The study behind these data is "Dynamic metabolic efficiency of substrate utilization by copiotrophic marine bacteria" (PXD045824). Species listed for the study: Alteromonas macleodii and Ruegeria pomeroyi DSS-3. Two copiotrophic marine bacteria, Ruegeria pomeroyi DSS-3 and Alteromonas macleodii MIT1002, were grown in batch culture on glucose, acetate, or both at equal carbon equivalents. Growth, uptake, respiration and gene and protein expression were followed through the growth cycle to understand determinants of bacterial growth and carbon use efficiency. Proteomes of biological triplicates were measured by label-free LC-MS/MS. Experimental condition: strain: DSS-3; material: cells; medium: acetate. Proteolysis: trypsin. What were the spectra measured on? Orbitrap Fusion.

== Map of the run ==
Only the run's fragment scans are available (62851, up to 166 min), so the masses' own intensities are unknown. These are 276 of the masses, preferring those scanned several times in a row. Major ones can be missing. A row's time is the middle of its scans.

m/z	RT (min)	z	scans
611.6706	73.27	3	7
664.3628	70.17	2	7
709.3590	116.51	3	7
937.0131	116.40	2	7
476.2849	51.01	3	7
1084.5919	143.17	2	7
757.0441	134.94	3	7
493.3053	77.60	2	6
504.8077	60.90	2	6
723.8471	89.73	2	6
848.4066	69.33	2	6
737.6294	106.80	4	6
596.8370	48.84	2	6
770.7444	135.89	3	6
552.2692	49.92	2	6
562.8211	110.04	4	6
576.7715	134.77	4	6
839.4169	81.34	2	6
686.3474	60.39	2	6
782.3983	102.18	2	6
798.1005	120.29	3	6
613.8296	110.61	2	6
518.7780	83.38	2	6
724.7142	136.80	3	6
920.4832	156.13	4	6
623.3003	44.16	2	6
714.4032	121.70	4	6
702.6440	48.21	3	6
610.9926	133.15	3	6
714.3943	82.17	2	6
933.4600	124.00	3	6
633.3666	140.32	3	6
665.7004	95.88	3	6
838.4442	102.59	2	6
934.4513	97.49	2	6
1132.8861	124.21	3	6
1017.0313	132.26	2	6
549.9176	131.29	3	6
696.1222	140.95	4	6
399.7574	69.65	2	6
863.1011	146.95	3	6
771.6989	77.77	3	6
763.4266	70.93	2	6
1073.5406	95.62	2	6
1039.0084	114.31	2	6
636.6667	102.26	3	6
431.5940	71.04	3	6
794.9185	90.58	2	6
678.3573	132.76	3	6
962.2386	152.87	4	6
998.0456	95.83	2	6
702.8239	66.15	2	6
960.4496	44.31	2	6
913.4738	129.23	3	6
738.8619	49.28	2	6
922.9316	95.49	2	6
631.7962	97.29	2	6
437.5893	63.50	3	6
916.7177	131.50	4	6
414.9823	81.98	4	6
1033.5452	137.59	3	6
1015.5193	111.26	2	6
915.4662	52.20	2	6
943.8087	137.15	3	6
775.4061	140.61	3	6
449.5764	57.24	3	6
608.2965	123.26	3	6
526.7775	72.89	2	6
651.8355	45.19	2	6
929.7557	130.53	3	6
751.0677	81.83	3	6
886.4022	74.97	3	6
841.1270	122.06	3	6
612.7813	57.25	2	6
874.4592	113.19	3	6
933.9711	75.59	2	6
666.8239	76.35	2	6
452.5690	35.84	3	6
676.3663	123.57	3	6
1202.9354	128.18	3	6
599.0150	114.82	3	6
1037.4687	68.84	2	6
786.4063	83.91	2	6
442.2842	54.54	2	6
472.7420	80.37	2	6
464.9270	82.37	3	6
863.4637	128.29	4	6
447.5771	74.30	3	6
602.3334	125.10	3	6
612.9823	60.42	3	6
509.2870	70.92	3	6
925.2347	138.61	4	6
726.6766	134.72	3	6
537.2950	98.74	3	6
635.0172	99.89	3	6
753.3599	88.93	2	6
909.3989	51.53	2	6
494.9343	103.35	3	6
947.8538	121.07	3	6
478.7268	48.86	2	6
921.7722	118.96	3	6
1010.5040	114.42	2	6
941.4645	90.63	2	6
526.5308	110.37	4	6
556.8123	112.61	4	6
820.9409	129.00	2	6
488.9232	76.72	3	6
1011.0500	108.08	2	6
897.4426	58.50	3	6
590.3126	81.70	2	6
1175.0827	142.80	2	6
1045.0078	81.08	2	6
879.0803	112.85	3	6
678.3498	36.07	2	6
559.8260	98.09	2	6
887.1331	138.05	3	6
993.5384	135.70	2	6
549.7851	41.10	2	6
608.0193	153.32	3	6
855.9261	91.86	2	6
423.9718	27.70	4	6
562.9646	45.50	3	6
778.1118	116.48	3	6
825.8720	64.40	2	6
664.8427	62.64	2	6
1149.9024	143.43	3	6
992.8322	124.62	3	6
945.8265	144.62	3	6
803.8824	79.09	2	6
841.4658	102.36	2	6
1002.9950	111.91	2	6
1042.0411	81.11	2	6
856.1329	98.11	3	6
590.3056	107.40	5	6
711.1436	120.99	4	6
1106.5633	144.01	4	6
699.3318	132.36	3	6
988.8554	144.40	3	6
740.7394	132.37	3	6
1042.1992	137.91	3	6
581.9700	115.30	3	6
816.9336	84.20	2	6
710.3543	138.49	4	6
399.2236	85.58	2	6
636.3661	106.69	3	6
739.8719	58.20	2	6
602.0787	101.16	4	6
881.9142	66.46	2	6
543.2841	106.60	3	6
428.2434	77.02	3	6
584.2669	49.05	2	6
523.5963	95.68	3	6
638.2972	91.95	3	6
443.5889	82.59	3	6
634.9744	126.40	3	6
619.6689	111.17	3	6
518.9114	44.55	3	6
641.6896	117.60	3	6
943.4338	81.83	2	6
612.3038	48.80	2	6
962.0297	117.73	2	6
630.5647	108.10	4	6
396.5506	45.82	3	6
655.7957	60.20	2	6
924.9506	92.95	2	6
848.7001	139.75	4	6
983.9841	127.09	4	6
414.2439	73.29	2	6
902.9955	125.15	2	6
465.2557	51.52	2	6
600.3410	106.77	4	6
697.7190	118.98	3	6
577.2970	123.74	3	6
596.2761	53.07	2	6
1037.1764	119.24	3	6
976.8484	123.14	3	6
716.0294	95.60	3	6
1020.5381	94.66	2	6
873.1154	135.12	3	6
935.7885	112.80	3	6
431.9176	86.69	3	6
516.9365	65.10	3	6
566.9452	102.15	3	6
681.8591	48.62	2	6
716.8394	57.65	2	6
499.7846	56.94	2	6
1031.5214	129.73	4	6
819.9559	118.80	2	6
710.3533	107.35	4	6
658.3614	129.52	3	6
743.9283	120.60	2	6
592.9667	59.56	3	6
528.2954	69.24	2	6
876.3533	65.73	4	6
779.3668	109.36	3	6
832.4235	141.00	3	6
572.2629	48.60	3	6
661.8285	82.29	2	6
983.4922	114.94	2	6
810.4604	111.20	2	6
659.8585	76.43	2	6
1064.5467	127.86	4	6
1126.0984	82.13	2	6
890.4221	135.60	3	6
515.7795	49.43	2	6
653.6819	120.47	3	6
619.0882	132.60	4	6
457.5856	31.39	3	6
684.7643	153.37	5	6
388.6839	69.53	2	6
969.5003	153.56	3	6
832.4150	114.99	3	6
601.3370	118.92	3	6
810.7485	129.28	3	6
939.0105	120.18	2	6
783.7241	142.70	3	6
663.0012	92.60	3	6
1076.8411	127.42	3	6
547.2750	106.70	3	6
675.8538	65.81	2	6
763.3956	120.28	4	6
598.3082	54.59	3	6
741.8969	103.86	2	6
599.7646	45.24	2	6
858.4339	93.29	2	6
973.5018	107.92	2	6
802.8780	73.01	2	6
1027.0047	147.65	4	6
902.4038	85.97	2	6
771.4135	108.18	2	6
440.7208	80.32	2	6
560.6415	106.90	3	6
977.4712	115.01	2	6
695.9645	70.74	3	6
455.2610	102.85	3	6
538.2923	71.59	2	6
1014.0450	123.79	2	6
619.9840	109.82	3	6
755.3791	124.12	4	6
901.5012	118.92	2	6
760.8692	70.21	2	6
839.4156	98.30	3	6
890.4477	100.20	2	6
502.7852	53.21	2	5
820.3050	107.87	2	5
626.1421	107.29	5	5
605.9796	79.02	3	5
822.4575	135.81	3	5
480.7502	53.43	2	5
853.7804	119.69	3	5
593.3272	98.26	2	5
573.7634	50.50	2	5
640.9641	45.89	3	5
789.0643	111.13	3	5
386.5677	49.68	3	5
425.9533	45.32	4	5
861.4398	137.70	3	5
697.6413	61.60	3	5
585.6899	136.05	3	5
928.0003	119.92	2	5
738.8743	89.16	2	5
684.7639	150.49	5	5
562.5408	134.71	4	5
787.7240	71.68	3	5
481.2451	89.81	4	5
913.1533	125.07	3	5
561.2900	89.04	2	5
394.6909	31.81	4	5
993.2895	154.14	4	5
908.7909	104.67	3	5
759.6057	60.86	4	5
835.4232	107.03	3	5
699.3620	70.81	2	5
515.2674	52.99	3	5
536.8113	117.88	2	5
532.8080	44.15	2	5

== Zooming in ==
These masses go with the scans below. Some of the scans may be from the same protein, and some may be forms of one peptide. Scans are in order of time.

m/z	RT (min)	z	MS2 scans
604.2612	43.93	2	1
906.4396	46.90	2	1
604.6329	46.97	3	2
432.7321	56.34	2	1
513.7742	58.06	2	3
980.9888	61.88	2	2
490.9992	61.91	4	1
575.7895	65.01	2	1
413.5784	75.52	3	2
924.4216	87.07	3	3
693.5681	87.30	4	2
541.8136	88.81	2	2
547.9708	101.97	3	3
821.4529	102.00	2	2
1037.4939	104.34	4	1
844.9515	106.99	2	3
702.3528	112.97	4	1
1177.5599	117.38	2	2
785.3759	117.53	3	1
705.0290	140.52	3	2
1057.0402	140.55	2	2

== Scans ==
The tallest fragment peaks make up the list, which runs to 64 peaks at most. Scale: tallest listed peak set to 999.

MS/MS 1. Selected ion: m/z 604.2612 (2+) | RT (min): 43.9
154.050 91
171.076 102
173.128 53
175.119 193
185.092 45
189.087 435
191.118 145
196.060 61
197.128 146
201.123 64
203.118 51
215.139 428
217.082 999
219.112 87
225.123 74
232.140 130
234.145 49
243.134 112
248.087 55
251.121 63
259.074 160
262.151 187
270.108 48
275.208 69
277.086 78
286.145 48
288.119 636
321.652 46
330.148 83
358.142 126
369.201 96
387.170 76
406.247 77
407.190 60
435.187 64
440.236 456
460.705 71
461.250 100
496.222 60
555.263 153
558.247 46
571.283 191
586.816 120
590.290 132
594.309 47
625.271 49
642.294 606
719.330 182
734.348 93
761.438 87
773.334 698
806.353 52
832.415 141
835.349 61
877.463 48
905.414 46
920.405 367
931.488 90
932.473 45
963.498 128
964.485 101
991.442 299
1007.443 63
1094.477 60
Peak assignments: y(1)+ +R at 175.12 | y(2)+ +G at 232.14 | y(3)+ +H at 369.20 | y(4)+ +A at 440.24 | y(5)+ +D at 555.26 | y(6)+ +S at 642.29 | y(6)++ at 321.65 | y(7)+ +M at 773.33 | y(7)++ at 387.17 | y(8)+ +F at 920.41 | y(8)++ at 460.71 | y(9)+ +A at 991.44 | y(9)++ at 496.22 | b(2)+ +SE at 217.08 | b(3)+ +A at 288.12 | b(4)+ +F at 435.19 | y(6)-NH3+ at 625.27 | b(3)-H2O+ at 270.11 | a(2)+ at 189.09 | a(4)+ at 407.19 | AF-CO internal at 191.12 | AF internal at 219.11
ID: SEAFMSDAHGR - 0.99
Protein: Carbon monoxide dehydrogenase, large subunit (coxL-1, Q5LT95)

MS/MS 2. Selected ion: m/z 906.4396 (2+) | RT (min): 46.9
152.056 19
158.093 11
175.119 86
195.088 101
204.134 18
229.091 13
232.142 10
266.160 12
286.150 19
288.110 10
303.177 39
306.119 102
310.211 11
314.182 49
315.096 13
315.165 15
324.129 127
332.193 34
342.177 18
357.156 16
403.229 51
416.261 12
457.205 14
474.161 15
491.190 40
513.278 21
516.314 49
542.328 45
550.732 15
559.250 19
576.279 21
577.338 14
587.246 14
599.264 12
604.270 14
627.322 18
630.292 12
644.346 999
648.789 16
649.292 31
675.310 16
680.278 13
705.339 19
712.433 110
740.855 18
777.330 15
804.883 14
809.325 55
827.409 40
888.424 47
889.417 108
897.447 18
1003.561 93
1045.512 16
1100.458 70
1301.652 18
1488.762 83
Peak assignments: y(2)+ +GK at 204.13 | y(3)+ +Q at 332.19 | y(4)+ +A at 403.23 | y(5)+ +L at 516.31 | y(7)+ +PV at 712.43 | y(10)+ +PGH at 1003.56 | y(14)+ at 1488.76 | b(2)+ +HG at 195.09 | b(3)+ +E at 324.13 | b(6)+ +PMQ at 680.28 | b(7)+ +E at 809.33 | b(10)+ +PGH at 1100.46 | b(10)++ at 550.73 | b(11)++ +P at 599.26 | b(12)++ +V at 648.79 | b(13)++ +L at 705.34 | b(14)++ +A at 740.86 | b(15)++ +Q at 804.88 | y(3)-H2O+ at 314.18 | y(3)-NH3+ at 315.17 | b(3)-H2O+ at 306.12 | p-H2O++ at 897.45 | PVL internal at 310.21 | PMQ internal at 357.16
ID: HGEPMQEPGHPVLAQGK - 0.90
Protein: Carbon monoxide dehydrogenase, large subunit (coxL-1, Q5LT95)

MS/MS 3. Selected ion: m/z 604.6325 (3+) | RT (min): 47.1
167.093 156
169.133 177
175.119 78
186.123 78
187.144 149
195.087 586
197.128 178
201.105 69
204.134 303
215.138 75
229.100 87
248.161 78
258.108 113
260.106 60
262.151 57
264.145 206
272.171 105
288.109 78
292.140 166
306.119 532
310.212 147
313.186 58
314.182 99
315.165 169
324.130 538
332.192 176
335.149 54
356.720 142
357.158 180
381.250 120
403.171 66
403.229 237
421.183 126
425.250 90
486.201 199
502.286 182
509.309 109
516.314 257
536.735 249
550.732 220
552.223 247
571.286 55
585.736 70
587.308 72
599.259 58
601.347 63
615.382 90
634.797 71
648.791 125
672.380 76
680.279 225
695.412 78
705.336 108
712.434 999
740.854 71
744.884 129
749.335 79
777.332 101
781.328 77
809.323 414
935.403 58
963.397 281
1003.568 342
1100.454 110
The same neutral mass as scan 2, at another charge and at about the same time. Recurring here: scan 2's b(13)++, b(14)++, y(2)+, y(3)+, y(4)+, y(5)+, y(7)+ and y(10)+.
Peak assignments: y(2)+ +GK at 204.13 | y(3)+ +Q at 332.19 | y(4)+ +A at 403.23 | y(5)+ +L at 516.31 | y(6)+ +V at 615.38 | y(7)+ +P at 712.43 | y(7)++ at 356.72 | y(8)++ +H at 425.25 | y(10)+ +PG at 1003.57 | y(10)++ at 502.29 | y(14)++ at 744.88 | b(2)+ +HG at 195.09 | b(3)+ +E at 324.13 | b(4)+ +P at 421.18 | b(5)+ +M at 552.22 | b(6)+ +Q at 680.28 | b(7)+ +E at 809.32 | b(9)+ +PG at 963.40 | b(10)+ +H at 1100.45 | b(10)++ at 550.73 | b(11)++ +P at 599.26 | b(12)++ +V at 648.79 | b(13)++ +L at 705.34 | b(14)++ +A at 740.85 | y(2)-H2O+ at 186.12 | y(3)-H2O+ at 314.18 | y(3)-NH3+ at 315.17 | y(7)-NH3+ at 695.41 | b(3)-H2O+ at 306.12 | b(4)-H2O+ at 403.17 | a(2)+ at 167.09 | a(7)+ at 781.33 | a(9)+ at 935.40 | PV-CO internal at 169.13 | PV internal at 197.13 | PM-CO internal at 201.11 | PM internal at 229.10 | QE internal at 258.11 | MQ internal at 260.11 | PGH internal at 292.14 | PVL internal at 310.21 | LAQ internal at 313.19 | PMQ internal at 357.16 | PVLA internal at 381.25 | EPMQ internal at 486.20 | PVLAQ internal at 509.31 | PGHPVL internal at 601.35
ID: HGEPMQEPGHPVLAQGK - 0.99
Protein: Carbon monoxide dehydrogenase, large subunit (coxL-1, Q5LT95)

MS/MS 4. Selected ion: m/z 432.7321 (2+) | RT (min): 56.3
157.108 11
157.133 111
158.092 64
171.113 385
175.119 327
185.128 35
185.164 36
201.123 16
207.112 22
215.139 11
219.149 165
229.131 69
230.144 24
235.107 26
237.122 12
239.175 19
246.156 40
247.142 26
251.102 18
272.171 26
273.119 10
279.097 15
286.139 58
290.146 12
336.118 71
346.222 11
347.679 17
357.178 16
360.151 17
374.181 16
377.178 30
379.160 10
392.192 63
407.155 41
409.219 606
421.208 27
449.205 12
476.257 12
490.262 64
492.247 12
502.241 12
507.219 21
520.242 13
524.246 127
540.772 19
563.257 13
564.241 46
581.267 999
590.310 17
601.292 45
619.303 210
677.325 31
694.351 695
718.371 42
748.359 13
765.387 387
Peak assignments: y(1)+ +R at 175.12 | y(2)+ +A at 246.16 | y(3)+ +Y at 409.22 | y(4)+ +D at 524.25 | y(5)+ +G at 581.27 | y(6)+ +I at 694.35 | y(6)++ at 347.68 | y(7)+ +A at 765.39 | b(2)+ +VA at 171.11 | b(6)+ at 619.30 | y(1)-H2O+ at 157.11 | y(1)-NH3+ at 158.09 | y(2)-NH3+ at 229.13 | y(3)-NH3+ at 392.19 | y(4)-NH3+ at 507.22 | y(5)-H2O+ at 563.26 | y(5)-NH3+ at 564.24 | y(6)-NH3+ at 677.33 | y(7)-NH3+ at 748.36 | b(6)-H2O+ at 601.29 | AI-CO internal at 157.13 | AI internal at 185.13 | YA-CO internal at 207.11 | YA internal at 235.11 | DY-CO internal at 251.10 | DY internal at 279.10 | IGD internal at 286.14 | GDY internal at 336.12 | AIGD internal at 357.18 | GDYA internal at 407.16 | IGDY internal at 449.21
ID: VAIGDYAR - 0.99
Protein: Carbon monoxide dehydrogenase, large subunit (coxL-1, Q5LT95)

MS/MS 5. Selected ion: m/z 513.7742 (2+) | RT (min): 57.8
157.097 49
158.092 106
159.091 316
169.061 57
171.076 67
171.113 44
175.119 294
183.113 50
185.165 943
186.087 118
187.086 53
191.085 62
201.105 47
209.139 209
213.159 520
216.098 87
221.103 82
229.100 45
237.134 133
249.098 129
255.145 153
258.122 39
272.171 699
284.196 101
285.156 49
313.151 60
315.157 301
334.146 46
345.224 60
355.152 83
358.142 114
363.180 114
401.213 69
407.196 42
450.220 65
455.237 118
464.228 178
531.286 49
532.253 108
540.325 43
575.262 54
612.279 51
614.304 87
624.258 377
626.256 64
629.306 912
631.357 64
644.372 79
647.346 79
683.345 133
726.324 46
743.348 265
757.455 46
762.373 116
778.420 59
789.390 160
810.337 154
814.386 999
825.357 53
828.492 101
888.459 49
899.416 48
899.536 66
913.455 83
Peak assignments: y(1)+ +R at 175.12 | y(2)+ +P at 272.17 | y(3)+ +E at 401.21 | y(4)+ +M at 532.25 | y(5)+ +P at 629.31 | y(5)++ at 315.16 | y(6)+ +N at 743.35 | y(7)+ +A at 814.39 | y(8)+ +V at 913.46 | b(2)+ +LV at 213.16 | b(3)+ +A at 284.20 | y(1)-NH3+ at 158.09 | y(2)-NH3+ at 255.15 | y(5)-NH3+ at 612.28 | y(6)-NH3+ at 726.32 | a(2)+ at 185.17 | VA internal at 171.11 | AN internal at 186.09 | PM-CO internal at 201.11 | PM internal at 229.10 | VAN internal at 285.16 | PME internal at 358.14
ID: LVANPMEPR - 0.99
Protein: Carbon monoxide dehydrogenase, large subunit (coxL-1, Q5LT95)

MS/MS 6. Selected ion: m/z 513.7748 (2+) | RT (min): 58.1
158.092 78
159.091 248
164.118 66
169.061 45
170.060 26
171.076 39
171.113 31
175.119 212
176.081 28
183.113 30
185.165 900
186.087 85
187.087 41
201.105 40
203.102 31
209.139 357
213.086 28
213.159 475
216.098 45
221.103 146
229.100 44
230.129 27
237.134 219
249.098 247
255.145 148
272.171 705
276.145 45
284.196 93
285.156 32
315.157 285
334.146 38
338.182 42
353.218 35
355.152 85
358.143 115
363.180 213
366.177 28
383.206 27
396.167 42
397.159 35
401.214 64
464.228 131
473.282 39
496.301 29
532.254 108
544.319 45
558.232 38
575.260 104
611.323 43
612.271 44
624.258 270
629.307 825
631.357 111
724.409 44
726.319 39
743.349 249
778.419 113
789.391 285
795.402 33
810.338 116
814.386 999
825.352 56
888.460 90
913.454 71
The same precursor as scan 5 and at about the same time. Shared peaks include scan 5's y(2)+, y(3)+, y(4)+, y(5)+, y(5)++, y(6)+, y(7)+ and y(8)+.
Peak assignments: y(1)+ +R at 175.12 | y(2)+ +P at 272.17 | y(3)+ +E at 401.21 | y(4)+ +M at 532.25 | y(5)+ +P at 629.31 | y(5)++ at 315.16 | y(6)+ +N at 743.35 | y(7)+ +A at 814.39 | y(8)+ +V at 913.45 | b(2)+ +LV at 213.16 | b(3)+ +A at 284.20 | y(1)-NH3+ at 158.09 | y(2)-NH3+ at 255.15 | y(3)-H2O+ at 383.21 | y(6)-NH3+ at 726.32 | a(2)+ at 185.17 | VA internal at 171.11 | AN internal at 186.09 | PM-CO internal at 201.11 | PM internal at 229.10 | VAN internal at 285.16 | PME internal at 358.14
ID: LVANPMEPR - 0.99
Protein: Carbon monoxide dehydrogenase, large subunit (coxL-1, Q5LT95)
Likely also present: HVTIPDMGR [z=2] - b(2)+ at 237.13 | b(3)+ at 338.18 | y(3)+ at 363.18 | y(5)+ at 575.26 | y(7)+ at 789.39 | y(8)+ at 888.46

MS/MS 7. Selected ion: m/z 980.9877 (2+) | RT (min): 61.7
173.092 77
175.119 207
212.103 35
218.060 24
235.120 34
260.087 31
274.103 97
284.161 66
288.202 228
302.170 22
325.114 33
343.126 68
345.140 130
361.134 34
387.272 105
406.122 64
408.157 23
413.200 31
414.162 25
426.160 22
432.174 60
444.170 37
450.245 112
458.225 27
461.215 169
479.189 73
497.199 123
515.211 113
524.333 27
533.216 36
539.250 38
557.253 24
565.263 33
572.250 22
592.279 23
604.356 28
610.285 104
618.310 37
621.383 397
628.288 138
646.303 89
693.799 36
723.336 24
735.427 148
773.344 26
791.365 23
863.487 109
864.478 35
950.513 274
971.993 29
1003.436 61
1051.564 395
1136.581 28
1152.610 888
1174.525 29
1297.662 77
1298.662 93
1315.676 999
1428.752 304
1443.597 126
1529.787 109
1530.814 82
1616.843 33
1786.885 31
Peak assignments: y(1)+ +R at 175.12 | y(2)+ +I at 288.20 | y(3)+ +V at 387.27 | y(4)+ +H at 524.33 | y(5)+ +P at 621.38 | y(6)+ +N at 735.43 | y(7)+ +Q at 863.49 | y(8)+ +S at 950.51 | y(9)+ +T at 1051.56 | y(10)+ +T at 1152.61 | y(11)+ +Y at 1315.68 | y(12)+ +L at 1428.75 | y(13)+ +T at 1529.79 | y(14)+ +S at 1616.84 | b(2)+ +AT at 173.09 | b(4)+ +GD at 345.14 | b(5)+ +S at 432.17 | b(6)+ +T at 533.22 | b(7)+ +L at 646.30 | y(5)-NH3+ at 604.36 | y(11)-H2O+ at 1297.66 | y(11)-NH3+ at 1298.66 | b(3)-H2O+ at 212.10 | b(5)-H2O+ at 414.16 | b(6)-H2O+ at 515.21 | b(7)-H2O+ at 628.29 | b(8)-H2O+ at 791.37 | a(7)+ at 618.31 | p-H2O++ at 971.99 | PH internal at 235.12 | GDS internal at 260.09 | TGD internal at 274.10 | STL-H2O internal at 284.16 | STL internal at 302.17 | TGDS internal at 361.13
ID: ATGDSTLYTTSQNPHVIR - 0.99
Protein: Carbon monoxide dehydrogenase, large subunit (coxL-1, Q5LT95)

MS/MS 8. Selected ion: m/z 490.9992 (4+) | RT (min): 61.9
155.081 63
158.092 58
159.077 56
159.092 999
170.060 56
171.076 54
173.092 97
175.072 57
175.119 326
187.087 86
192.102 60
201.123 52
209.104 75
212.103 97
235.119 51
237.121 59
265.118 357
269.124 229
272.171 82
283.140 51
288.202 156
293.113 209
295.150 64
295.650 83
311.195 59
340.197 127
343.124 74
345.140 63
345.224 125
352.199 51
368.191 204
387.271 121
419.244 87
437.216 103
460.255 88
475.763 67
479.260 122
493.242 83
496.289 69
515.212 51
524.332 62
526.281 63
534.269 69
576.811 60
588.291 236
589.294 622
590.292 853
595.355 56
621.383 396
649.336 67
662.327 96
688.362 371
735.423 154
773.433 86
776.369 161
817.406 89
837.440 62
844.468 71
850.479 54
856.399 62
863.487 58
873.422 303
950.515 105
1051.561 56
The same neutral mass as scan 7, in a different charge state and at about the same time. Recurring here: scan 7's y(2)+, y(3)+, y(4)+, y(5)+, y(6)+, y(7)+, y(8)+ and y(9)+.
Peak assignments: y(1)+ +R at 175.12 | y(2)+ +I at 288.20 | y(3)+ +V at 387.27 | y(4)+ +H at 524.33 | y(5)+ +P at 621.38 | y(5)++ at 311.20 | y(6)+ +N at 735.42 | y(7)+ +Q at 863.49 | y(8)+ +S at 950.52 | y(8)++ at 475.76 | y(9)+ +T at 1051.56 | y(9)++ at 526.28 | y(10)++ +T at 576.81 | b(2)+ +AT at 173.09 | b(4)+ +GD at 345.14 | y(1)-NH3+ at 158.09 | y(11)-H2O++ at 649.34 | b(2)-H2O+ at 155.08 | b(3)-H2O+ at 212.10 | b(6)-H2O+ at 515.21
ID: ATGDSTLYTTSQNPHVIR - 0.99
Protein: Carbon monoxide dehydrogenase, large subunit (coxL-1, Q5LT95)

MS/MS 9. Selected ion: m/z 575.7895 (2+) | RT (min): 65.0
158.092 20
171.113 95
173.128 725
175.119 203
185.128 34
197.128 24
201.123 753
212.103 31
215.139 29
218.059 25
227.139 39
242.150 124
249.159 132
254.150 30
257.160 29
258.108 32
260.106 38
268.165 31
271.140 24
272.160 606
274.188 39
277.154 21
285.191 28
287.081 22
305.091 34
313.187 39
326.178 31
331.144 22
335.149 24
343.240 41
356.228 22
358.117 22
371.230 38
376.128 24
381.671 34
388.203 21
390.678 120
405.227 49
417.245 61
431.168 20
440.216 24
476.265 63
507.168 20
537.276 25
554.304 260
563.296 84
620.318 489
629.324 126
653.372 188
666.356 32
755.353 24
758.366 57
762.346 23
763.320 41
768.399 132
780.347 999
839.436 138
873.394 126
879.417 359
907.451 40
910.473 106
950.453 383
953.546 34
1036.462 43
Peak assignments: y(1)+ +R at 175.12 | y(2)+ +V at 274.19 | y(3)+ +M at 405.23 | y(4)+ +A at 476.27 | y(5)+ +S at 563.30 | y(6)+ +G at 620.32 | y(7)+ +C[+57.0215] at 780.35 | y(7)++ at 390.68 | y(8)+ +V at 879.42 | y(8)++ at 440.22 | y(9)+ +A at 950.45 | b(2)+ +SL at 201.12 | b(3)+ +A at 272.16 | b(4)+ +V at 371.23 | y(1)-NH3+ at 158.09 | y(2)-NH3+ at 257.16 | y(3)-NH3+ at 388.20 | y(7)-NH3+ at 763.32 | y(7)-H2O++ at 381.67 | b(3)-H2O+ at 254.15 | a(2)+ at 173.13 | AV internal at 171.11 | LA internal at 185.13 | C[+57.0215]G internal at 218.06 | VC[+57.0215] internal at 260.11 | C[+57.0215]GS-H2O internal at 287.08 | C[+57.0215]GS internal at 305.09 | AVC[+57.0215] internal at 331.14 | C[+57.0215]GSA internal at 376.13
ID: SLAVC[+57.0215]GSAMVR - 0.99
Protein: Carbon monoxide dehydrogenase, large subunit (coxL-1, Q5LT95)
Likely also present: AGLAADVPNPAR [z=2] - b(3)+ at 242.15 | b(4)+ at 313.19 | y(5)+ at 554.30 | y(6)+ at 653.37 | y(7)+ at 768.40 | y(8)+ at 839.44 | y(9)+ at 910.47

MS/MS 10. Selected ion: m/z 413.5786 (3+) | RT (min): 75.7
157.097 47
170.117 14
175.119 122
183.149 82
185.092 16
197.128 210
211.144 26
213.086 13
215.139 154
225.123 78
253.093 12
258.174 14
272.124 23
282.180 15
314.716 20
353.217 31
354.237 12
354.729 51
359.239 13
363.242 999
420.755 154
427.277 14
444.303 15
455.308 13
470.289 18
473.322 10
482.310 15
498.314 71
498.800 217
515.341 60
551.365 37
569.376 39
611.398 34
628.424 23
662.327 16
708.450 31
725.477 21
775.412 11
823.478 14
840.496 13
Peak assignments: y(1)+ +R at 175.12 | y(3)+ +LR at 444.30 | y(4)+ +A at 515.34 | y(4)++ at 258.17 | y(5)+ +I at 628.42 | y(5)++ at 314.72 | y(6)+ +P at 725.48 | y(6)++ at 363.24 | y(7)+ +D at 840.50 | y(7)++ at 420.76 | y(8)++ +V at 470.29 | y(9)++ +G at 498.80 | y(3)-NH3+ at 427.28 | y(4)-NH3+ at 498.31 | y(5)-NH3+ at 611.40 | y(6)-NH3+ at 708.45 | y(6)-NH3++ at 354.73 | y(7)-NH3+ at 823.48 | b(2)-H2O+ at 225.12 | a(2)+ at 215.14 | GV internal at 157.10 | PI-CO internal at 183.15 | DP-CO internal at 185.09 | PI internal at 211.14 | DP internal at 213.09 | GVD internal at 272.12 | PIA internal at 282.18 | PIALR internal at 551.37
ID: ELGVDPIALRR - 0.99
Protein: Carbon monoxide dehydrogenase, large subunit (coxL-1, Q5LT95)

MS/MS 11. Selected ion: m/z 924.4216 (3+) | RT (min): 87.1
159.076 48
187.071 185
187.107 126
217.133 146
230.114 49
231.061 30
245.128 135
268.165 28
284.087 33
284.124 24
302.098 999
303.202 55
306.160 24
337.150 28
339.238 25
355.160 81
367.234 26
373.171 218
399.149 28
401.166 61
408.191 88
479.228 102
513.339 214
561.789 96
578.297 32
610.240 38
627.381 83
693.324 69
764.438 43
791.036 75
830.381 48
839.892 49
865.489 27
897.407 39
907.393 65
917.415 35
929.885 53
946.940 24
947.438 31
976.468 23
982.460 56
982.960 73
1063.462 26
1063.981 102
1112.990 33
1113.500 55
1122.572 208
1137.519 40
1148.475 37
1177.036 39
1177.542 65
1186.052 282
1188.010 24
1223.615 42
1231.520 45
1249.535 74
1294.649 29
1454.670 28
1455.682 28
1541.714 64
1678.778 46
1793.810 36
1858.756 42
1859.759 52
Peak assignments: y(3)+ +GVK at 303.20 | y(5)+ +PL at 513.34 | y(6)+ +N at 627.38 | y(7)+ +H at 764.44 | y(8)+ +T at 865.49 | y(10)+ +PC[+57.0215] at 1122.57 | y(10)++ at 561.79 | y(11)+ +T at 1223.62 | y(12)+ +A at 1294.65 | y(13)+ +C[+57.0215] at 1454.67 | y(14)+ +S at 1541.71 | y(15)+ +H at 1678.78 | y(15)++ at 839.89 | y(16)+ +D at 1793.81 | y(16)++ at 897.41 | y(17)++ +V at 946.94 | y(18)++ +A at 982.46 | y(19)++ +Y at 1063.98 | y(20)++ +F at 1137.52 | y(21)++ +P at 1186.05 | b(2)+ +AD at 187.07 | b(3)+ +D at 302.10 | b(4)+ +V at 401.17 | y(21)-H2O++ at 1177.04 | y(21)-NH3++ at 1177.54 | b(3)-H2O+ at 284.09 | a(2)+ at 159.08 | a(4)+ at 373.17 | PF-CO internal at 217.13 | DD internal at 231.06 | PF internal at 245.13 | PLG internal at 268.17 | PLGV internal at 367.23 | PFY internal at 408.19 | PFYA internal at 479.23 | PFYAV internal at 578.30 | PC[+57.0215]THN internal at 610.24 | PFYAVD internal at 693.32 | y(17)++ iso1 at 947.44 | y(18)++ iso1 at 982.96 | y(13)+ iso1 at 1455.68
ID: ADDVPFYAVDHSC[+57.0215]ATPC[+57.0215]THNPLGVK - 0.99
Protein: Carbon monoxide dehydrogenase, large subunit (coxL-1, Q5LT95)

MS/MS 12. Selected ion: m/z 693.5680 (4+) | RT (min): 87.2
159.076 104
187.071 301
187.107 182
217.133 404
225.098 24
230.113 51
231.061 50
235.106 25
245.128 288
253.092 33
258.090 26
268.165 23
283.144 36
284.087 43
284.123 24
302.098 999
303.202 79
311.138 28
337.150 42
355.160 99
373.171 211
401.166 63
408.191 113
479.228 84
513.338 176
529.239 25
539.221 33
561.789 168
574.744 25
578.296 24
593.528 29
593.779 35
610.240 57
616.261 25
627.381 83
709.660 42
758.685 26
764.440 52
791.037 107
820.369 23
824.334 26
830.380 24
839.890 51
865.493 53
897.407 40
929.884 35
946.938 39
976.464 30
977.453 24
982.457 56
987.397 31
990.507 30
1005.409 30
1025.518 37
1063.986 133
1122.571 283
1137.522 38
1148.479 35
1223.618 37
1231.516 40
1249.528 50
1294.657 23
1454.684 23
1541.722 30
Same neutral mass as scan 11, at another charge and at about the same time. Recurring here: scan 11's y(13)+, y(14)+, y(15)++, y(16)++, y(17)++, y(18)++, y(19)++ and y(20)++.
Peak assignments: y(3)+ +GVK at 303.20 | y(5)+ +PL at 513.34 | y(6)+ +N at 627.38 | y(7)+ +H at 764.44 | y(8)+ +T at 865.49 | y(9)+ +C[+57.0215] at 1025.52 | y(10)+ +P at 1122.57 | y(10)++ at 561.79 | y(11)+ +T at 1223.62 | y(12)+ +A at 1294.66 | y(13)+ +C[+57.0215] at 1454.68 | y(14)+ +S at 1541.72 | y(15)++ +H at 839.89 | y(16)++ +D at 897.41 | y(17)++ +V at 946.94 | y(18)++ +A at 982.46 | y(19)++ +Y at 1063.99 | y(19)+++ at 709.66 | y(20)++ +F at 1137.52 | y(20)+++ at 758.69 | y(21)+++ +P at 791.04 | b(2)+ +AD at 187.07 | b(3)+ +D at 302.10 | b(4)+ +V at 401.17 | b(3)-H2O+ at 284.09 | a(2)+ at 159.08 | a(4)+ at 373.17 | PF-CO internal at 217.13 | HS internal at 225.10 | DD internal at 231.06 | YA internal at 235.11 | PF internal at 245.13 | DH internal at 253.09 | PC[+57.0215] internal at 258.09 | PLG internal at 268.17 | FY-CO internal at 283.14 | FY internal at 311.14 | PFY internal at 408.19 | PFYA internal at 479.23 | PFYAV internal at 578.30 | PC[+57.0215]THN internal at 610.24
ID: ADDVPFYAVDHSC[+57.0215]ATPC[+57.0215]THNPLGVK - 0.99
Protein: Carbon monoxide dehydrogenase, large subunit (coxL-1, Q5LT95)

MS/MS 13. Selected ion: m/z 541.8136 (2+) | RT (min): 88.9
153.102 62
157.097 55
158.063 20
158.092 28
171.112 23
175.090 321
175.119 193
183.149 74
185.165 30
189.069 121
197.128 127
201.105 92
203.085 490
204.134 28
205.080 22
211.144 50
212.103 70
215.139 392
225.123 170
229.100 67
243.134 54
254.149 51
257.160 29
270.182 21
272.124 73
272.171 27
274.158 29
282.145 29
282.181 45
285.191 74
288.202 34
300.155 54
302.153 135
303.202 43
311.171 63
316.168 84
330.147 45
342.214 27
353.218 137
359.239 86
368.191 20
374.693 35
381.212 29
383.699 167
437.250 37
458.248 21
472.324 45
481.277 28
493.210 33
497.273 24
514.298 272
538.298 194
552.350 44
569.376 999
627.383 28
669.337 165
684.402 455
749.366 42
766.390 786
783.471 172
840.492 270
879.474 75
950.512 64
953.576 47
Compared with scan 10, this peptide measures about 156.10 Da lighter. Shared peaks include scan 10's y(1)+. Moved by the same mass, divided by the ion's charge: scan 10's y(3)+ to 288.20 (y(2)+ here), y(4)+ to 359.24 (y(3)+ here), y(5)+ to 472.32 (y(4)+ here), y(6)+ to 569.38 (y(5)+ here), y(6)++ to 285.19 (y(5)++ here).
Peak assignments: y(1)+ +R at 175.12 | y(2)+ +L at 288.20 | y(3)+ +A at 359.24 | y(4)+ +I at 472.32 | y(5)+ +P at 569.38 | y(5)++ at 285.19 | y(6)+ +D at 684.40 | y(7)+ +V at 783.47 | y(8)+ +G at 840.49 | y(9)+ +L at 953.58 | b(2)+ +EL at 243.13 | b(3)+ +G at 300.16 | y(1)-NH3+ at 158.09 | y(3)-NH3+ at 342.21 | y(5)-NH3+ at 552.35 | b(2)-H2O+ at 225.12 | b(3)-H2O+ at 282.15 | b(4)-H2O+ at 381.21 | a(2)+ at 215.14 | GV internal at 157.10 | LG internal at 171.11 | PI-CO internal at 183.15 | PI internal at 211.14 | LGV internal at 270.18 | GVD internal at 272.12 | PIA internal at 282.18
ID: ELGVDPIALR - 0.99
Protein: Carbon monoxide dehydrogenase, large subunit (coxL-1, Q5LT95)

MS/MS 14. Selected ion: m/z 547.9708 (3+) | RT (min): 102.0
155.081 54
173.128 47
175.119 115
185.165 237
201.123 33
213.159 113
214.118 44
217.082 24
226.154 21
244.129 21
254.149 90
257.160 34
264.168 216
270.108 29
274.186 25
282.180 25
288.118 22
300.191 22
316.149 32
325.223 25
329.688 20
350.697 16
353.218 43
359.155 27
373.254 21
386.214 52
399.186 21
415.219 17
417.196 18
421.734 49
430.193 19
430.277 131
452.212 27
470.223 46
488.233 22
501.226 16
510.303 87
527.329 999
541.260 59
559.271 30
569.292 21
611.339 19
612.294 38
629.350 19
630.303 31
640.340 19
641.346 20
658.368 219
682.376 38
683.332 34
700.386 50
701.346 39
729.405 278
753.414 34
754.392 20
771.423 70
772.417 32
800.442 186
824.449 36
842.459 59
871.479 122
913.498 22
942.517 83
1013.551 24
Peak assignments: y(1)+ +R at 175.12 | y(2)+ +V at 274.19 | y(3)+ +V at 373.25 | y(4)+ +G at 430.28 | y(5)+ +P at 527.33 | y(5)++ at 264.17 | y(6)+ +M at 658.37 | y(6)++ at 329.69 | y(7)+ +A at 729.41 | y(8)+ +A at 800.44 | y(9)+ +A at 871.48 | y(10)+ +A at 942.52 | y(11)+ +A at 1013.55 | b(2)+ +IV at 213.16 | b(3)+ +S at 300.19 | b(6)+ +LDT at 629.35 | b(7)+ +A at 700.39 | b(8)+ +A at 771.42 | b(9)+ +A at 842.46 | b(10)+ +A at 913.50 | y(2)-NH3+ at 257.16 | y(5)-NH3+ at 510.30 | y(6)-NH3+ at 641.35 | b(3)-H2O+ at 282.18 | b(6)-H2O+ at 611.34 | b(7)-H2O+ at 682.38 | b(8)-H2O+ at 753.41 | b(9)-H2O+ at 824.45 | a(2)+ at 185.17 | PG internal at 155.08 | SL-CO internal at 173.13 | SL internal at 201.12 | AAA internal at 214.12 | DT internal at 217.08 | TAA internal at 244.13 | PGV internal at 254.15 | DTA-H2O internal at 270.11 | DTA internal at 288.12 | SLD internal at 316.15 | PGVV internal at 353.22 | DTAA internal at 359.16 | VSLD internal at 415.22 | SLDT internal at 417.20
ID: IVSLDTAAAAAMPGVVR - 0.99
Protein: Carbon monoxide dehydrogenase, large subunit (coxL-1, Q5LT95)

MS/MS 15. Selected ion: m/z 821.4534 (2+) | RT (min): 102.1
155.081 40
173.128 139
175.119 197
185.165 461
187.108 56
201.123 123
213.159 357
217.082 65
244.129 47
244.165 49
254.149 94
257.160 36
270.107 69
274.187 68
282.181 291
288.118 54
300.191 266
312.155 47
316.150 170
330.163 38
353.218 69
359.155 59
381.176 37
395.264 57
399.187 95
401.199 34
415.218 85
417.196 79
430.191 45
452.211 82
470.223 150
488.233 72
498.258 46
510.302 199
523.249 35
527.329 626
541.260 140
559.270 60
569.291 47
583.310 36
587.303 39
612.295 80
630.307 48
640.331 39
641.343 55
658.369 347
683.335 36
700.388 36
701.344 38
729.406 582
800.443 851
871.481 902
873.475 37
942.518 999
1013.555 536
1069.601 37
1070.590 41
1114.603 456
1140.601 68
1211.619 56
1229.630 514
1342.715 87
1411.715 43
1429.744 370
The same neutral mass as scan 14, at another charge and at about the same time. Shared peaks include that scan's y(2)+, y(5)+, y(6)+, y(7)+, y(8)+, y(9)+, y(10)+ and y(11)+.
Peak assignments: y(1)+ +R at 175.12 | y(2)+ +V at 274.19 | y(5)+ +PGV at 527.33 | y(6)+ +M at 658.37 | y(7)+ +A at 729.41 | y(8)+ +A at 800.44 | y(9)+ +A at 871.48 | y(10)+ +A at 942.52 | y(11)+ +A at 1013.56 | y(12)+ +T at 1114.60 | y(13)+ +D at 1229.63 | y(14)+ +L at 1342.72 | y(15)+ +S at 1429.74 | b(2)+ +IV at 213.16 | b(3)+ +S at 300.19 | b(7)+ at 700.39 | y(2)-NH3+ at 257.16 | y(6)-NH3+ at 641.34 | y(13)-H2O+ at 1211.62 | b(3)-H2O+ at 282.18 | b(4)-H2O+ at 395.26 | a(2)+ at 185.17 | PG internal at 155.08 | SL-CO internal at 173.13 | VS internal at 187.11 | SL internal at 201.12 | DT internal at 217.08 | TAA internal at 244.13 | PGV internal at 254.15 | DTA-H2O internal at 270.11 | DTA internal at 288.12 | LDT-H2O internal at 312.16 | SLD internal at 316.15 | LDT internal at 330.16 | PGVV internal at 353.22 | DTAA internal at 359.16 | LDTA internal at 401.20 | VSLD internal at 415.22 | SLDT internal at 417.20
ID: IVSLDTAAAAAMPGVVR - 0.99
Protein: Carbon monoxide dehydrogenase, large subunit (coxL-1, Q5LT95)

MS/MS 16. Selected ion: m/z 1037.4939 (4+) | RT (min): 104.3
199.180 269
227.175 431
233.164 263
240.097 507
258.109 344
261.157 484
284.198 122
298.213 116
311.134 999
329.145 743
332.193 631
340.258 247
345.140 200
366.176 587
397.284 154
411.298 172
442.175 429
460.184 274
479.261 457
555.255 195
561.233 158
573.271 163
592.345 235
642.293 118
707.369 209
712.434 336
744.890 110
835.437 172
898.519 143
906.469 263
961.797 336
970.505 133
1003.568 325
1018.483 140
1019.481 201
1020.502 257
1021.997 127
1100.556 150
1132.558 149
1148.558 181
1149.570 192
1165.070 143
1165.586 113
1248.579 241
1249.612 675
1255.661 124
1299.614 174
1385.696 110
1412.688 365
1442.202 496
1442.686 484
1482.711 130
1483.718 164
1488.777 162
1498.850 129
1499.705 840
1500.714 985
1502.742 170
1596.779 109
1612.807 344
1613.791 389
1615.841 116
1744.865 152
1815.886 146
Against scan 3, this peptide measures about 2335.07 Da heavier. Shared peaks include that scan's y(3)+, y(7)+, y(10)+ and y(14)++.
Peak assignments: y(3)+ +QGK at 332.19 | y(7)+ at 712.43 | y(10)+ +PGH at 1003.57 | y(14)+ at 1488.78 | y(14)++ at 744.89 | y(18)++ at 970.51 | y(26)++ at 1442.20 | y(26)+++ at 961.80 | y(28)+++ +GL at 1018.48 | y(32)+++ at 1132.56 | b(2)+ +IF at 261.16 | y(30)-NH3++ at 1596.78 | b(10)-H2O+ at 1019.48 | b(28)-NH3++ at 1499.71 | a(2)+ at 233.16 | VLA internal at 284.20 | TGAD internal at 345.14
ID: IFTGADFEGVGGLPC[+57.0215]GWQVTDKHGEPMQEPGHPVLAQGK - 0.60; other - 0.40
Protein: Carbon monoxide dehydrogenase, large subunit (coxL-1, Q5LT95), if the peptide is right

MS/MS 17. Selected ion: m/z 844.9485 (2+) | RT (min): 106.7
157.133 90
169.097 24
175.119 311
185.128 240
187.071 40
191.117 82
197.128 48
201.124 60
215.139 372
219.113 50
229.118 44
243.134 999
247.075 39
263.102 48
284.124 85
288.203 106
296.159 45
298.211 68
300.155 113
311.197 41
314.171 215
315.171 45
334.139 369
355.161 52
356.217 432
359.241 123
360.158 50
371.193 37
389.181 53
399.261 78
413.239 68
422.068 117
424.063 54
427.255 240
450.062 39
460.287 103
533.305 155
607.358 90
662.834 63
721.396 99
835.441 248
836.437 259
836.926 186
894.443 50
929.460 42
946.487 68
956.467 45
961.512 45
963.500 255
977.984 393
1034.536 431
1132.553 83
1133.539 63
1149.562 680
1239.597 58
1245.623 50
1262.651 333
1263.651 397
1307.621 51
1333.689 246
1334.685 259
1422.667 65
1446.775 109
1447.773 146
Peak assignments: y(1)+ +R at 175.12 | y(2)+ +L at 288.20 | y(3)+ +A at 359.24 | y(4)+ +T at 460.29 | y(5)+ +F at 607.36 | y(6)+ +N at 721.40 | y(7)+ +N at 835.44 | y(8)+ +Q at 963.50 | y(9)+ +A at 1034.54 | y(10)+ +D at 1149.56 | y(11)+ +L at 1262.65 | y(12)+ +A at 1333.69 | y(13)+ +L at 1446.78 | b(2)+ +IE at 243.13 | b(3)+ +L at 356.22 | b(4)+ +A at 427.26 | y(11)-NH3+ at 1245.62 | a(2)+ at 215.14 | a(4)+ at 399.26 | p-NH3++ at 836.44 | LA-CO internal at 157.13 | LA internal at 185.13 | DA internal at 187.07 | LD-CO internal at 201.12 | LD internal at 229.12 | ELA-H2O internal at 296.16 | LAL internal at 298.21 | ALD internal at 300.16 | ELA internal at 314.17 | ALDA internal at 371.19 | LALD internal at 413.24 | y(11)+ iso1 at 1263.65 | y(12)+ iso1 at 1334.69 | y(13)+ iso1 at 1447.77
ID: IELALDAQNNFTALR - 0.99
Protein: Carbon monoxide dehydrogenase, large subunit (coxL-1, Q5LT95)

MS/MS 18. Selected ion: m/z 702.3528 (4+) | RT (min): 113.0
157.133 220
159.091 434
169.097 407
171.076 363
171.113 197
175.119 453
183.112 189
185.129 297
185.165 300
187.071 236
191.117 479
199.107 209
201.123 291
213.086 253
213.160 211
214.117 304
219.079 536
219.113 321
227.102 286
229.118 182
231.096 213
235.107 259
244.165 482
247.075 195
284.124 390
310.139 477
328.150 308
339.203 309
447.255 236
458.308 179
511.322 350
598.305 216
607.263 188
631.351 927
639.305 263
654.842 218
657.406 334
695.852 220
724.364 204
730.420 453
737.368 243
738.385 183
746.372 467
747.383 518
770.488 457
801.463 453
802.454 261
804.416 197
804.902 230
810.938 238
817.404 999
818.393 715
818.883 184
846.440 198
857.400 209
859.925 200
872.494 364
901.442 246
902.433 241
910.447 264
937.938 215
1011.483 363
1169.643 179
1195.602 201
Peak assignments: y(1)+ +R at 175.12 | b(2)+ +VA at 171.11 | b(8)+ at 846.44 | b(13)++ at 639.31 | b(15)++ +TL at 746.37 | b(15)-H2O++ at 737.37
ID: VAIGDYARATGDSTLYTTSQNPHVIR - 0.40; other - 0.60
Protein: Carbon monoxide dehydrogenase, large subunit (coxL-1, Q5LT95), if the peptide is right

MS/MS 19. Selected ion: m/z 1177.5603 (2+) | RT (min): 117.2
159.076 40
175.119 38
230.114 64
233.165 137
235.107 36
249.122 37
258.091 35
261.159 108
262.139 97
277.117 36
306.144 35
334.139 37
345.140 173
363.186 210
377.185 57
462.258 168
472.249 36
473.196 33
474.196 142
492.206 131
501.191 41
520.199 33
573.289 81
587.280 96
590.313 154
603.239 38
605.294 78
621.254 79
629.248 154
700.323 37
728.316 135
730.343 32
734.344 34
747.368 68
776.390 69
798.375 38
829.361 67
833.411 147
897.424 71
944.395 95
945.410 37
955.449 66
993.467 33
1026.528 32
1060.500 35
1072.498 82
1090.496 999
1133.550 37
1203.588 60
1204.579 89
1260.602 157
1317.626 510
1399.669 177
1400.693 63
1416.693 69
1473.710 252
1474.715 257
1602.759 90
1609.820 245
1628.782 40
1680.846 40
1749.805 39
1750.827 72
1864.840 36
Peak assignments: y(2)+ +DK at 262.14 | y(3)+ +T at 363.19 | y(4)+ +V at 462.26 | y(5)+ +Q at 590.31 | y(6)+ +W at 776.39 | y(7)+ +G at 833.41 | y(9)+ +PC[+57.0215] at 1090.50 | y(10)+ +L at 1203.59 | y(11)+ +G at 1260.60 | y(12)+ +G at 1317.63 | y(13)+ +V at 1416.69 | y(14)+ +G at 1473.71 | y(15)+ +E at 1602.76 | y(16)+ +F at 1749.81 | y(17)+ +D at 1864.84 | b(2)+ +IF at 261.16 | b(6)+ at 605.29 | y(5)-NH3+ at 573.29 | y(9)-H2O+ at 1072.50 | y(13)-NH3+ at 1399.67 | b(5)-H2O+ at 472.25 | b(6)-H2O+ at 587.28 | b(7)-H2O+ at 734.34 | a(2)+ at 233.17 | TG internal at 159.08 | TGA internal at 230.11 | FT internal at 249.12 | PC[+57.0215] internal at 258.09 | FE internal at 277.12 | FTG internal at 306.14 | ADF internal at 334.14 | TGAD internal at 345.14 | PC[+57.0215]GW internal at 501.19 | PC[+57.0215]GWQ internal at 629.25 | PC[+57.0215]GWQV internal at 728.32 | y(14)+ iso1 at 1474.72
ID: IFTGADFEGVGGLPC[+57.0215]GWQVTDK - 0.99
Protein: Carbon monoxide dehydrogenase, large subunit (coxL-1, Q5LT95)

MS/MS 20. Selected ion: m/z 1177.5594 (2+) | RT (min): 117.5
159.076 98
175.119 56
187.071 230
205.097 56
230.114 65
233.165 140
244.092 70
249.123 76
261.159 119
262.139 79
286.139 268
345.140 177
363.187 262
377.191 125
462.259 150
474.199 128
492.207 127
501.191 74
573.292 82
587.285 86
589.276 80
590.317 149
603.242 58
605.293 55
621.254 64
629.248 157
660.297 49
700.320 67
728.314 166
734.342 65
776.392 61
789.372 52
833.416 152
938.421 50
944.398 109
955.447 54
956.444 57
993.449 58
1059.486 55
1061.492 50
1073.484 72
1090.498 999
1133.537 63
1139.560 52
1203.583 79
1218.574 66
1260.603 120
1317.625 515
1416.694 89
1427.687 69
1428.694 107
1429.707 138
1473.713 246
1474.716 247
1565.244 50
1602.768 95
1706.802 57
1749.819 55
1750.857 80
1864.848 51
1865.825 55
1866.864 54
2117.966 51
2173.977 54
The same precursor as scan 19 and at about the same time. The peaks in common include that scan's y(10)+, y(11)+, y(12)+, y(13)+, y(14)+, y(15)+, y(16)+ and y(17)+.
Peak assignments: y(2)+ +DK at 262.14 | y(3)+ +T at 363.19 | y(4)+ +V at 462.26 | y(5)+ +Q at 590.32 | y(6)+ +W at 776.39 | y(7)+ +G at 833.42 | y(8)+ +C[+57.0215] at 993.45 | y(9)+ +P at 1090.50 | y(10)+ +L at 1203.58 | y(11)+ +G at 1260.60 | y(12)+ +G at 1317.63 | y(13)+ +V at 1416.69 | y(14)+ +G at 1473.71 | y(15)+ +E at 1602.77 | y(16)+ +F at 1749.82 | y(17)+ +D at 1864.85 | b(2)+ +IF at 261.16 | b(6)+ at 605.29 | b(9)+ +FEG at 938.42 | y(5)-NH3+ at 573.29 | b(6)-H2O+ at 587.29 | b(7)-H2O+ at 734.34 | b(12)-H2O+ at 1133.54 | a(2)+ at 233.17 | TG internal at 159.08 | AD internal at 187.07 | TGA internal at 230.11 | GAD internal at 244.09 | FT internal at 249.12 | EGV internal at 286.14 | TGAD internal at 345.14 | PC[+57.0215]GW internal at 501.19 | PC[+57.0215]GWQ internal at 629.25 | PC[+57.0215]GWQV internal at 728.31 | y(14)+ iso1 at 1474.72
ID: IFTGADFEGVGGLPC[+57.0215]GWQVTDK - 0.99
Protein: Carbon monoxide dehydrogenase, large subunit (coxL-1, Q5LT95)

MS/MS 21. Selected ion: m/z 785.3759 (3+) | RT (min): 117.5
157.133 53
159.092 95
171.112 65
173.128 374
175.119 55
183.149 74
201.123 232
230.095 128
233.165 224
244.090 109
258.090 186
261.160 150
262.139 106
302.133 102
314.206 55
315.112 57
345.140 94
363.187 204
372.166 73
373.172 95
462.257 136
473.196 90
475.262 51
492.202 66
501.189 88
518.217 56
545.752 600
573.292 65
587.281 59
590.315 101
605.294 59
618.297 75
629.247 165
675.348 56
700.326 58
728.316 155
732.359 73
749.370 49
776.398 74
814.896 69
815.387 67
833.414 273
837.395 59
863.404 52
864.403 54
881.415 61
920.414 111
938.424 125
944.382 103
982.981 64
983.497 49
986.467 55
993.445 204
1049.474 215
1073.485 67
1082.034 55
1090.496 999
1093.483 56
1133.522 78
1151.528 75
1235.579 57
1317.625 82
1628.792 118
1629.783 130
Same neutral mass as scan 19, in a different charge state and at about the same time. Recurring here: that scan's y(2)+, y(3)+, y(4)+, y(5)+, y(6)+, y(7)+, y(9)+ and y(12)+.
Peak assignments: y(2)+ +DK at 262.14 | y(3)+ +T at 363.19 | y(4)+ +V at 462.26 | y(5)+ +Q at 590.32 | y(6)+ +W at 776.40 | y(7)+ +G at 833.41 | y(8)+ +C[+57.0215] at 993.45 | y(9)+ +P at 1090.50 | y(9)++ at 545.75 | y(12)+ +GGL at 1317.63 | b(2)+ +IF at 261.16 | b(6)+ at 605.29 | b(9)+ +FEG at 938.42 | b(12)+ +VGG at 1151.53 | y(5)-NH3+ at 573.29 | b(6)-H2O+ at 587.28 | b(9)-H2O+ at 920.41 | b(12)-H2O+ at 1133.52 | a(2)+ at 233.17 | GL internal at 171.11 | VT-CO internal at 173.13 | VT internal at 201.12 | PC[+57.0215]-CO internal at 230.10 | GAD internal at 244.09 | PC[+57.0215] internal at 258.09 | PC[+57.0215]G internal at 315.11 | TGAD internal at 345.14 | GWQ internal at 372.17 | PC[+57.0215]GW internal at 501.19 | PC[+57.0215]GWQ internal at 629.25 | PC[+57.0215]GWQV internal at 728.32 | immonium W at 159.09
ID: IFTGADFEGVGGLPC[+57.0215]GWQVTDK - 0.99
Protein: Carbon monoxide dehydrogenase, large subunit (coxL-1, Q5LT95)

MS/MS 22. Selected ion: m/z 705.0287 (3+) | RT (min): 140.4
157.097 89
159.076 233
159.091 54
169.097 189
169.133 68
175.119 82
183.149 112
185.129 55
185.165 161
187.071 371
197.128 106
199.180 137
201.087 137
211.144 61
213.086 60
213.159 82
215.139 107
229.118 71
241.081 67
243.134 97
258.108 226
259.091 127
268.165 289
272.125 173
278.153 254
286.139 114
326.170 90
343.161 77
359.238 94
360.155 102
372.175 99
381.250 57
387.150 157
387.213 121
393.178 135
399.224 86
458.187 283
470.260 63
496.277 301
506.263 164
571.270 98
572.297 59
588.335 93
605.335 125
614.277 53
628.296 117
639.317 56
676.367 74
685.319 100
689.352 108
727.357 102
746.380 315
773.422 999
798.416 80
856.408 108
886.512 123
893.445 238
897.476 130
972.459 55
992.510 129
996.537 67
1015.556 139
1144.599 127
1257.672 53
Peak assignments: y(2)+ +MK at 278.15 | y(3)+ +D at 393.18 | y(4)+ +I at 506.26 | y(5)+ +V at 605.34 | y(6)+ +A at 676.37 | y(7)+ +P at 773.42 | y(7)++ at 387.21 | y(8)+ +L at 886.51 | y(9)+ +E at 1015.56 | y(10)+ +E at 1144.60 | y(11)+ +I at 1257.67 | b(2)+ +DA at 187.07 | b(3)+ +A at 258.11 | b(4)+ +E at 387.15 | b(5)+ +A at 458.19 | b(6)+ +I at 571.27 | b(7)+ +G at 628.30 | b(8)+ +V at 727.36 | b(9)+ +E at 856.41 | a(2)+ at 159.08 | GV internal at 157.10 | PA internal at 169.10 | LP-CO internal at 183.15 | AI internal at 185.13 | VI-CO internal at 185.17 | AE internal at 201.09 | LP internal at 211.14 | VI internal at 213.16 | EI-CO internal at 215.14 | VE internal at 229.12 | EE-H2O internal at 241.08 | EI internal at 243.13 | EE internal at 259.09 | PAV internal at 268.17 | AAE internal at 272.13 | GVE internal at 286.14 | AAEA internal at 343.16 | IDM internal at 360.16 | EIE internal at 372.18 | LPAV internal at 381.25 | IGVE internal at 399.22 | PAVID internal at 496.28
ID: DAAEAIGVEIEELPAVIDMK - 0.99
Protein: Carbon monoxide dehydrogenase, large subunit (coxL-1, Q5LT95)
Likely also present: IIPVEPFDLVVFGGTGDLAR [z=3] - y(1)+ at 175.12 | y(3)+ at 359.24 | y(7)+ at 689.35 | y(8)+ at 746.38 | y(9)+ at 893.45 | y(10)+ at 992.51

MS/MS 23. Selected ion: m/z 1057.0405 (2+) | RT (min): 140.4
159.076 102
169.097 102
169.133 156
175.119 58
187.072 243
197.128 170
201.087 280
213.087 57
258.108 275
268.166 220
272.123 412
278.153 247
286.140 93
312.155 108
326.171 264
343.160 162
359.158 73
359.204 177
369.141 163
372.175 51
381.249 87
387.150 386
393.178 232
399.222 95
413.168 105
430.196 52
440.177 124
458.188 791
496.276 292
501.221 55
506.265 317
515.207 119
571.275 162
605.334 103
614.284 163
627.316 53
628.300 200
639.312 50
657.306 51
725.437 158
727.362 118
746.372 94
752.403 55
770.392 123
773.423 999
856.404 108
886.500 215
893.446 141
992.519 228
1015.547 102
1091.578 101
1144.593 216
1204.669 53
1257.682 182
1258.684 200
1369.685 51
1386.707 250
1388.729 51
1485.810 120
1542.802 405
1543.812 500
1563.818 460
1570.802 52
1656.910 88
Same neutral mass as scan 22, at another charge and at about the same time. Recurring here: scan 22's y(3)+, y(4)+, y(5)+, y(7)+, y(8)+, y(9)+, y(10)+ and y(11)+.
Peak assignments: y(2)+ +MK at 278.15 | y(3)+ +D at 393.18 | y(4)+ +I at 506.27 | y(5)+ +V at 605.33 | y(7)+ +PA at 773.42 | y(8)+ +L at 886.50 | y(9)+ +E at 1015.55 | y(10)+ +E at 1144.59 | y(11)+ +I at 1257.68 | y(12)+ +E at 1386.71 | y(14)+ +GV at 1542.80 | b(2)+ +DA at 187.07 | b(3)+ +A at 258.11 | b(4)+ +E at 387.15 | b(5)+ +A at 458.19 | b(6)+ +I at 571.28 | b(7)+ +G at 628.30 | b(8)+ +V at 727.36 | b(9)+ +E at 856.40 | y(12)-NH3+ at 1369.69 | b(4)-H2O+ at 369.14 | b(5)-H2O+ at 440.18 | a(2)+ at 159.08 | a(4)+ at 359.16 | a(5)+ at 430.20 | PA internal at 169.10 | AE internal at 201.09 | PAV internal at 268.17 | AAE internal at 272.12 | GVE internal at 286.14 | AAEA internal at 343.16 | EIE internal at 372.18 | LPAV internal at 381.25 | IGVE internal at 399.22 | PAVID internal at 496.28 | EIEE internal at 501.22 | PAVIDM internal at 627.32 | y(11)+ iso1 at 1258.68 | y(14)+ iso1 at 1543.81
ID: DAAEAIGVEIEELPAVIDMK - 0.99
Protein: Carbon monoxide dehydrogenase, large subunit (coxL-1, Q5LT95)

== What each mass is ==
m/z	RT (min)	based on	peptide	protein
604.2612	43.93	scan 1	SEAFMSDAHGR	coxL-1
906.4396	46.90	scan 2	HGEPMQEPGHPVLAQGK	coxL-1
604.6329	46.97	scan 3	HGEPMQEPGHPVLAQGK	coxL-1
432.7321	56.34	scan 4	VAIGDYAR	coxL-1
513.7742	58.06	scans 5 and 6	LVANPMEPR	coxL-1
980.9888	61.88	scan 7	ATGDSTLYTTSQNPHVIR	coxL-1
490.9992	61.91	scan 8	ATGDSTLYTTSQNPHVIR	coxL-1
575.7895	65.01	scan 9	SLAVC[+57.0215]GSAMVR	coxL-1
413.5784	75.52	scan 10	ELGVDPIALRR	coxL-1
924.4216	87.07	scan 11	ADDVPFYAVDHSC[+57.0215]ATPC[+57.0215]THNPLGVK	coxL-1
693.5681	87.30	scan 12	ADDVPFYAVDHSC[+57.0215]ATPC[+57.0215]THNPLGVK	coxL-1
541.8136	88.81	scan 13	ELGVDPIALR	coxL-1
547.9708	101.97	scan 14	IVSLDTAAAAAMPGVVR	coxL-1
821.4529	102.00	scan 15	IVSLDTAAAAAMPGVVR	coxL-1
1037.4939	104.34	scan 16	IFTGADFEGVGGLPC[+57.0215]GWQVTDKHGEPMQEPGHPVLAQGK (uncertain)	coxL-1, if the peptide is right
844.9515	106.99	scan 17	IELALDAQNNFTALR	coxL-1
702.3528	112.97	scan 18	VAIGDYARATGDSTLYTTSQNPHVIR (only a guess)	coxL-1, if the peptide is right
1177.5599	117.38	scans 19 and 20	IFTGADFEGVGGLPC[+57.0215]GWQVTDK	coxL-1
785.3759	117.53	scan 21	IFTGADFEGVGGLPC[+57.0215]GWQVTDK	coxL-1
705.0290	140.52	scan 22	DAAEAIGVEIEELPAVIDMK	coxL-1
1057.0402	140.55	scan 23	DAAEAIGVEIEELPAVIDMK	coxL-1

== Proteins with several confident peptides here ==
- Scans 1, 2, 3, 4, 5, 6, 7, 8, 9, 10, 11, 12, 13, 14, 15, 17, 19, 20, 21, 22 and 23: 13 peptides of Carbon monoxide dehydrogenase, large subunit (coxL-1, Q5LT95). These scans cover residues 50-105, 126-145, 197-231, 288-298, 304-318, 393-403, 550-560 and 717-741 of its 788 residues. Scans 16 and 18 may belong here too.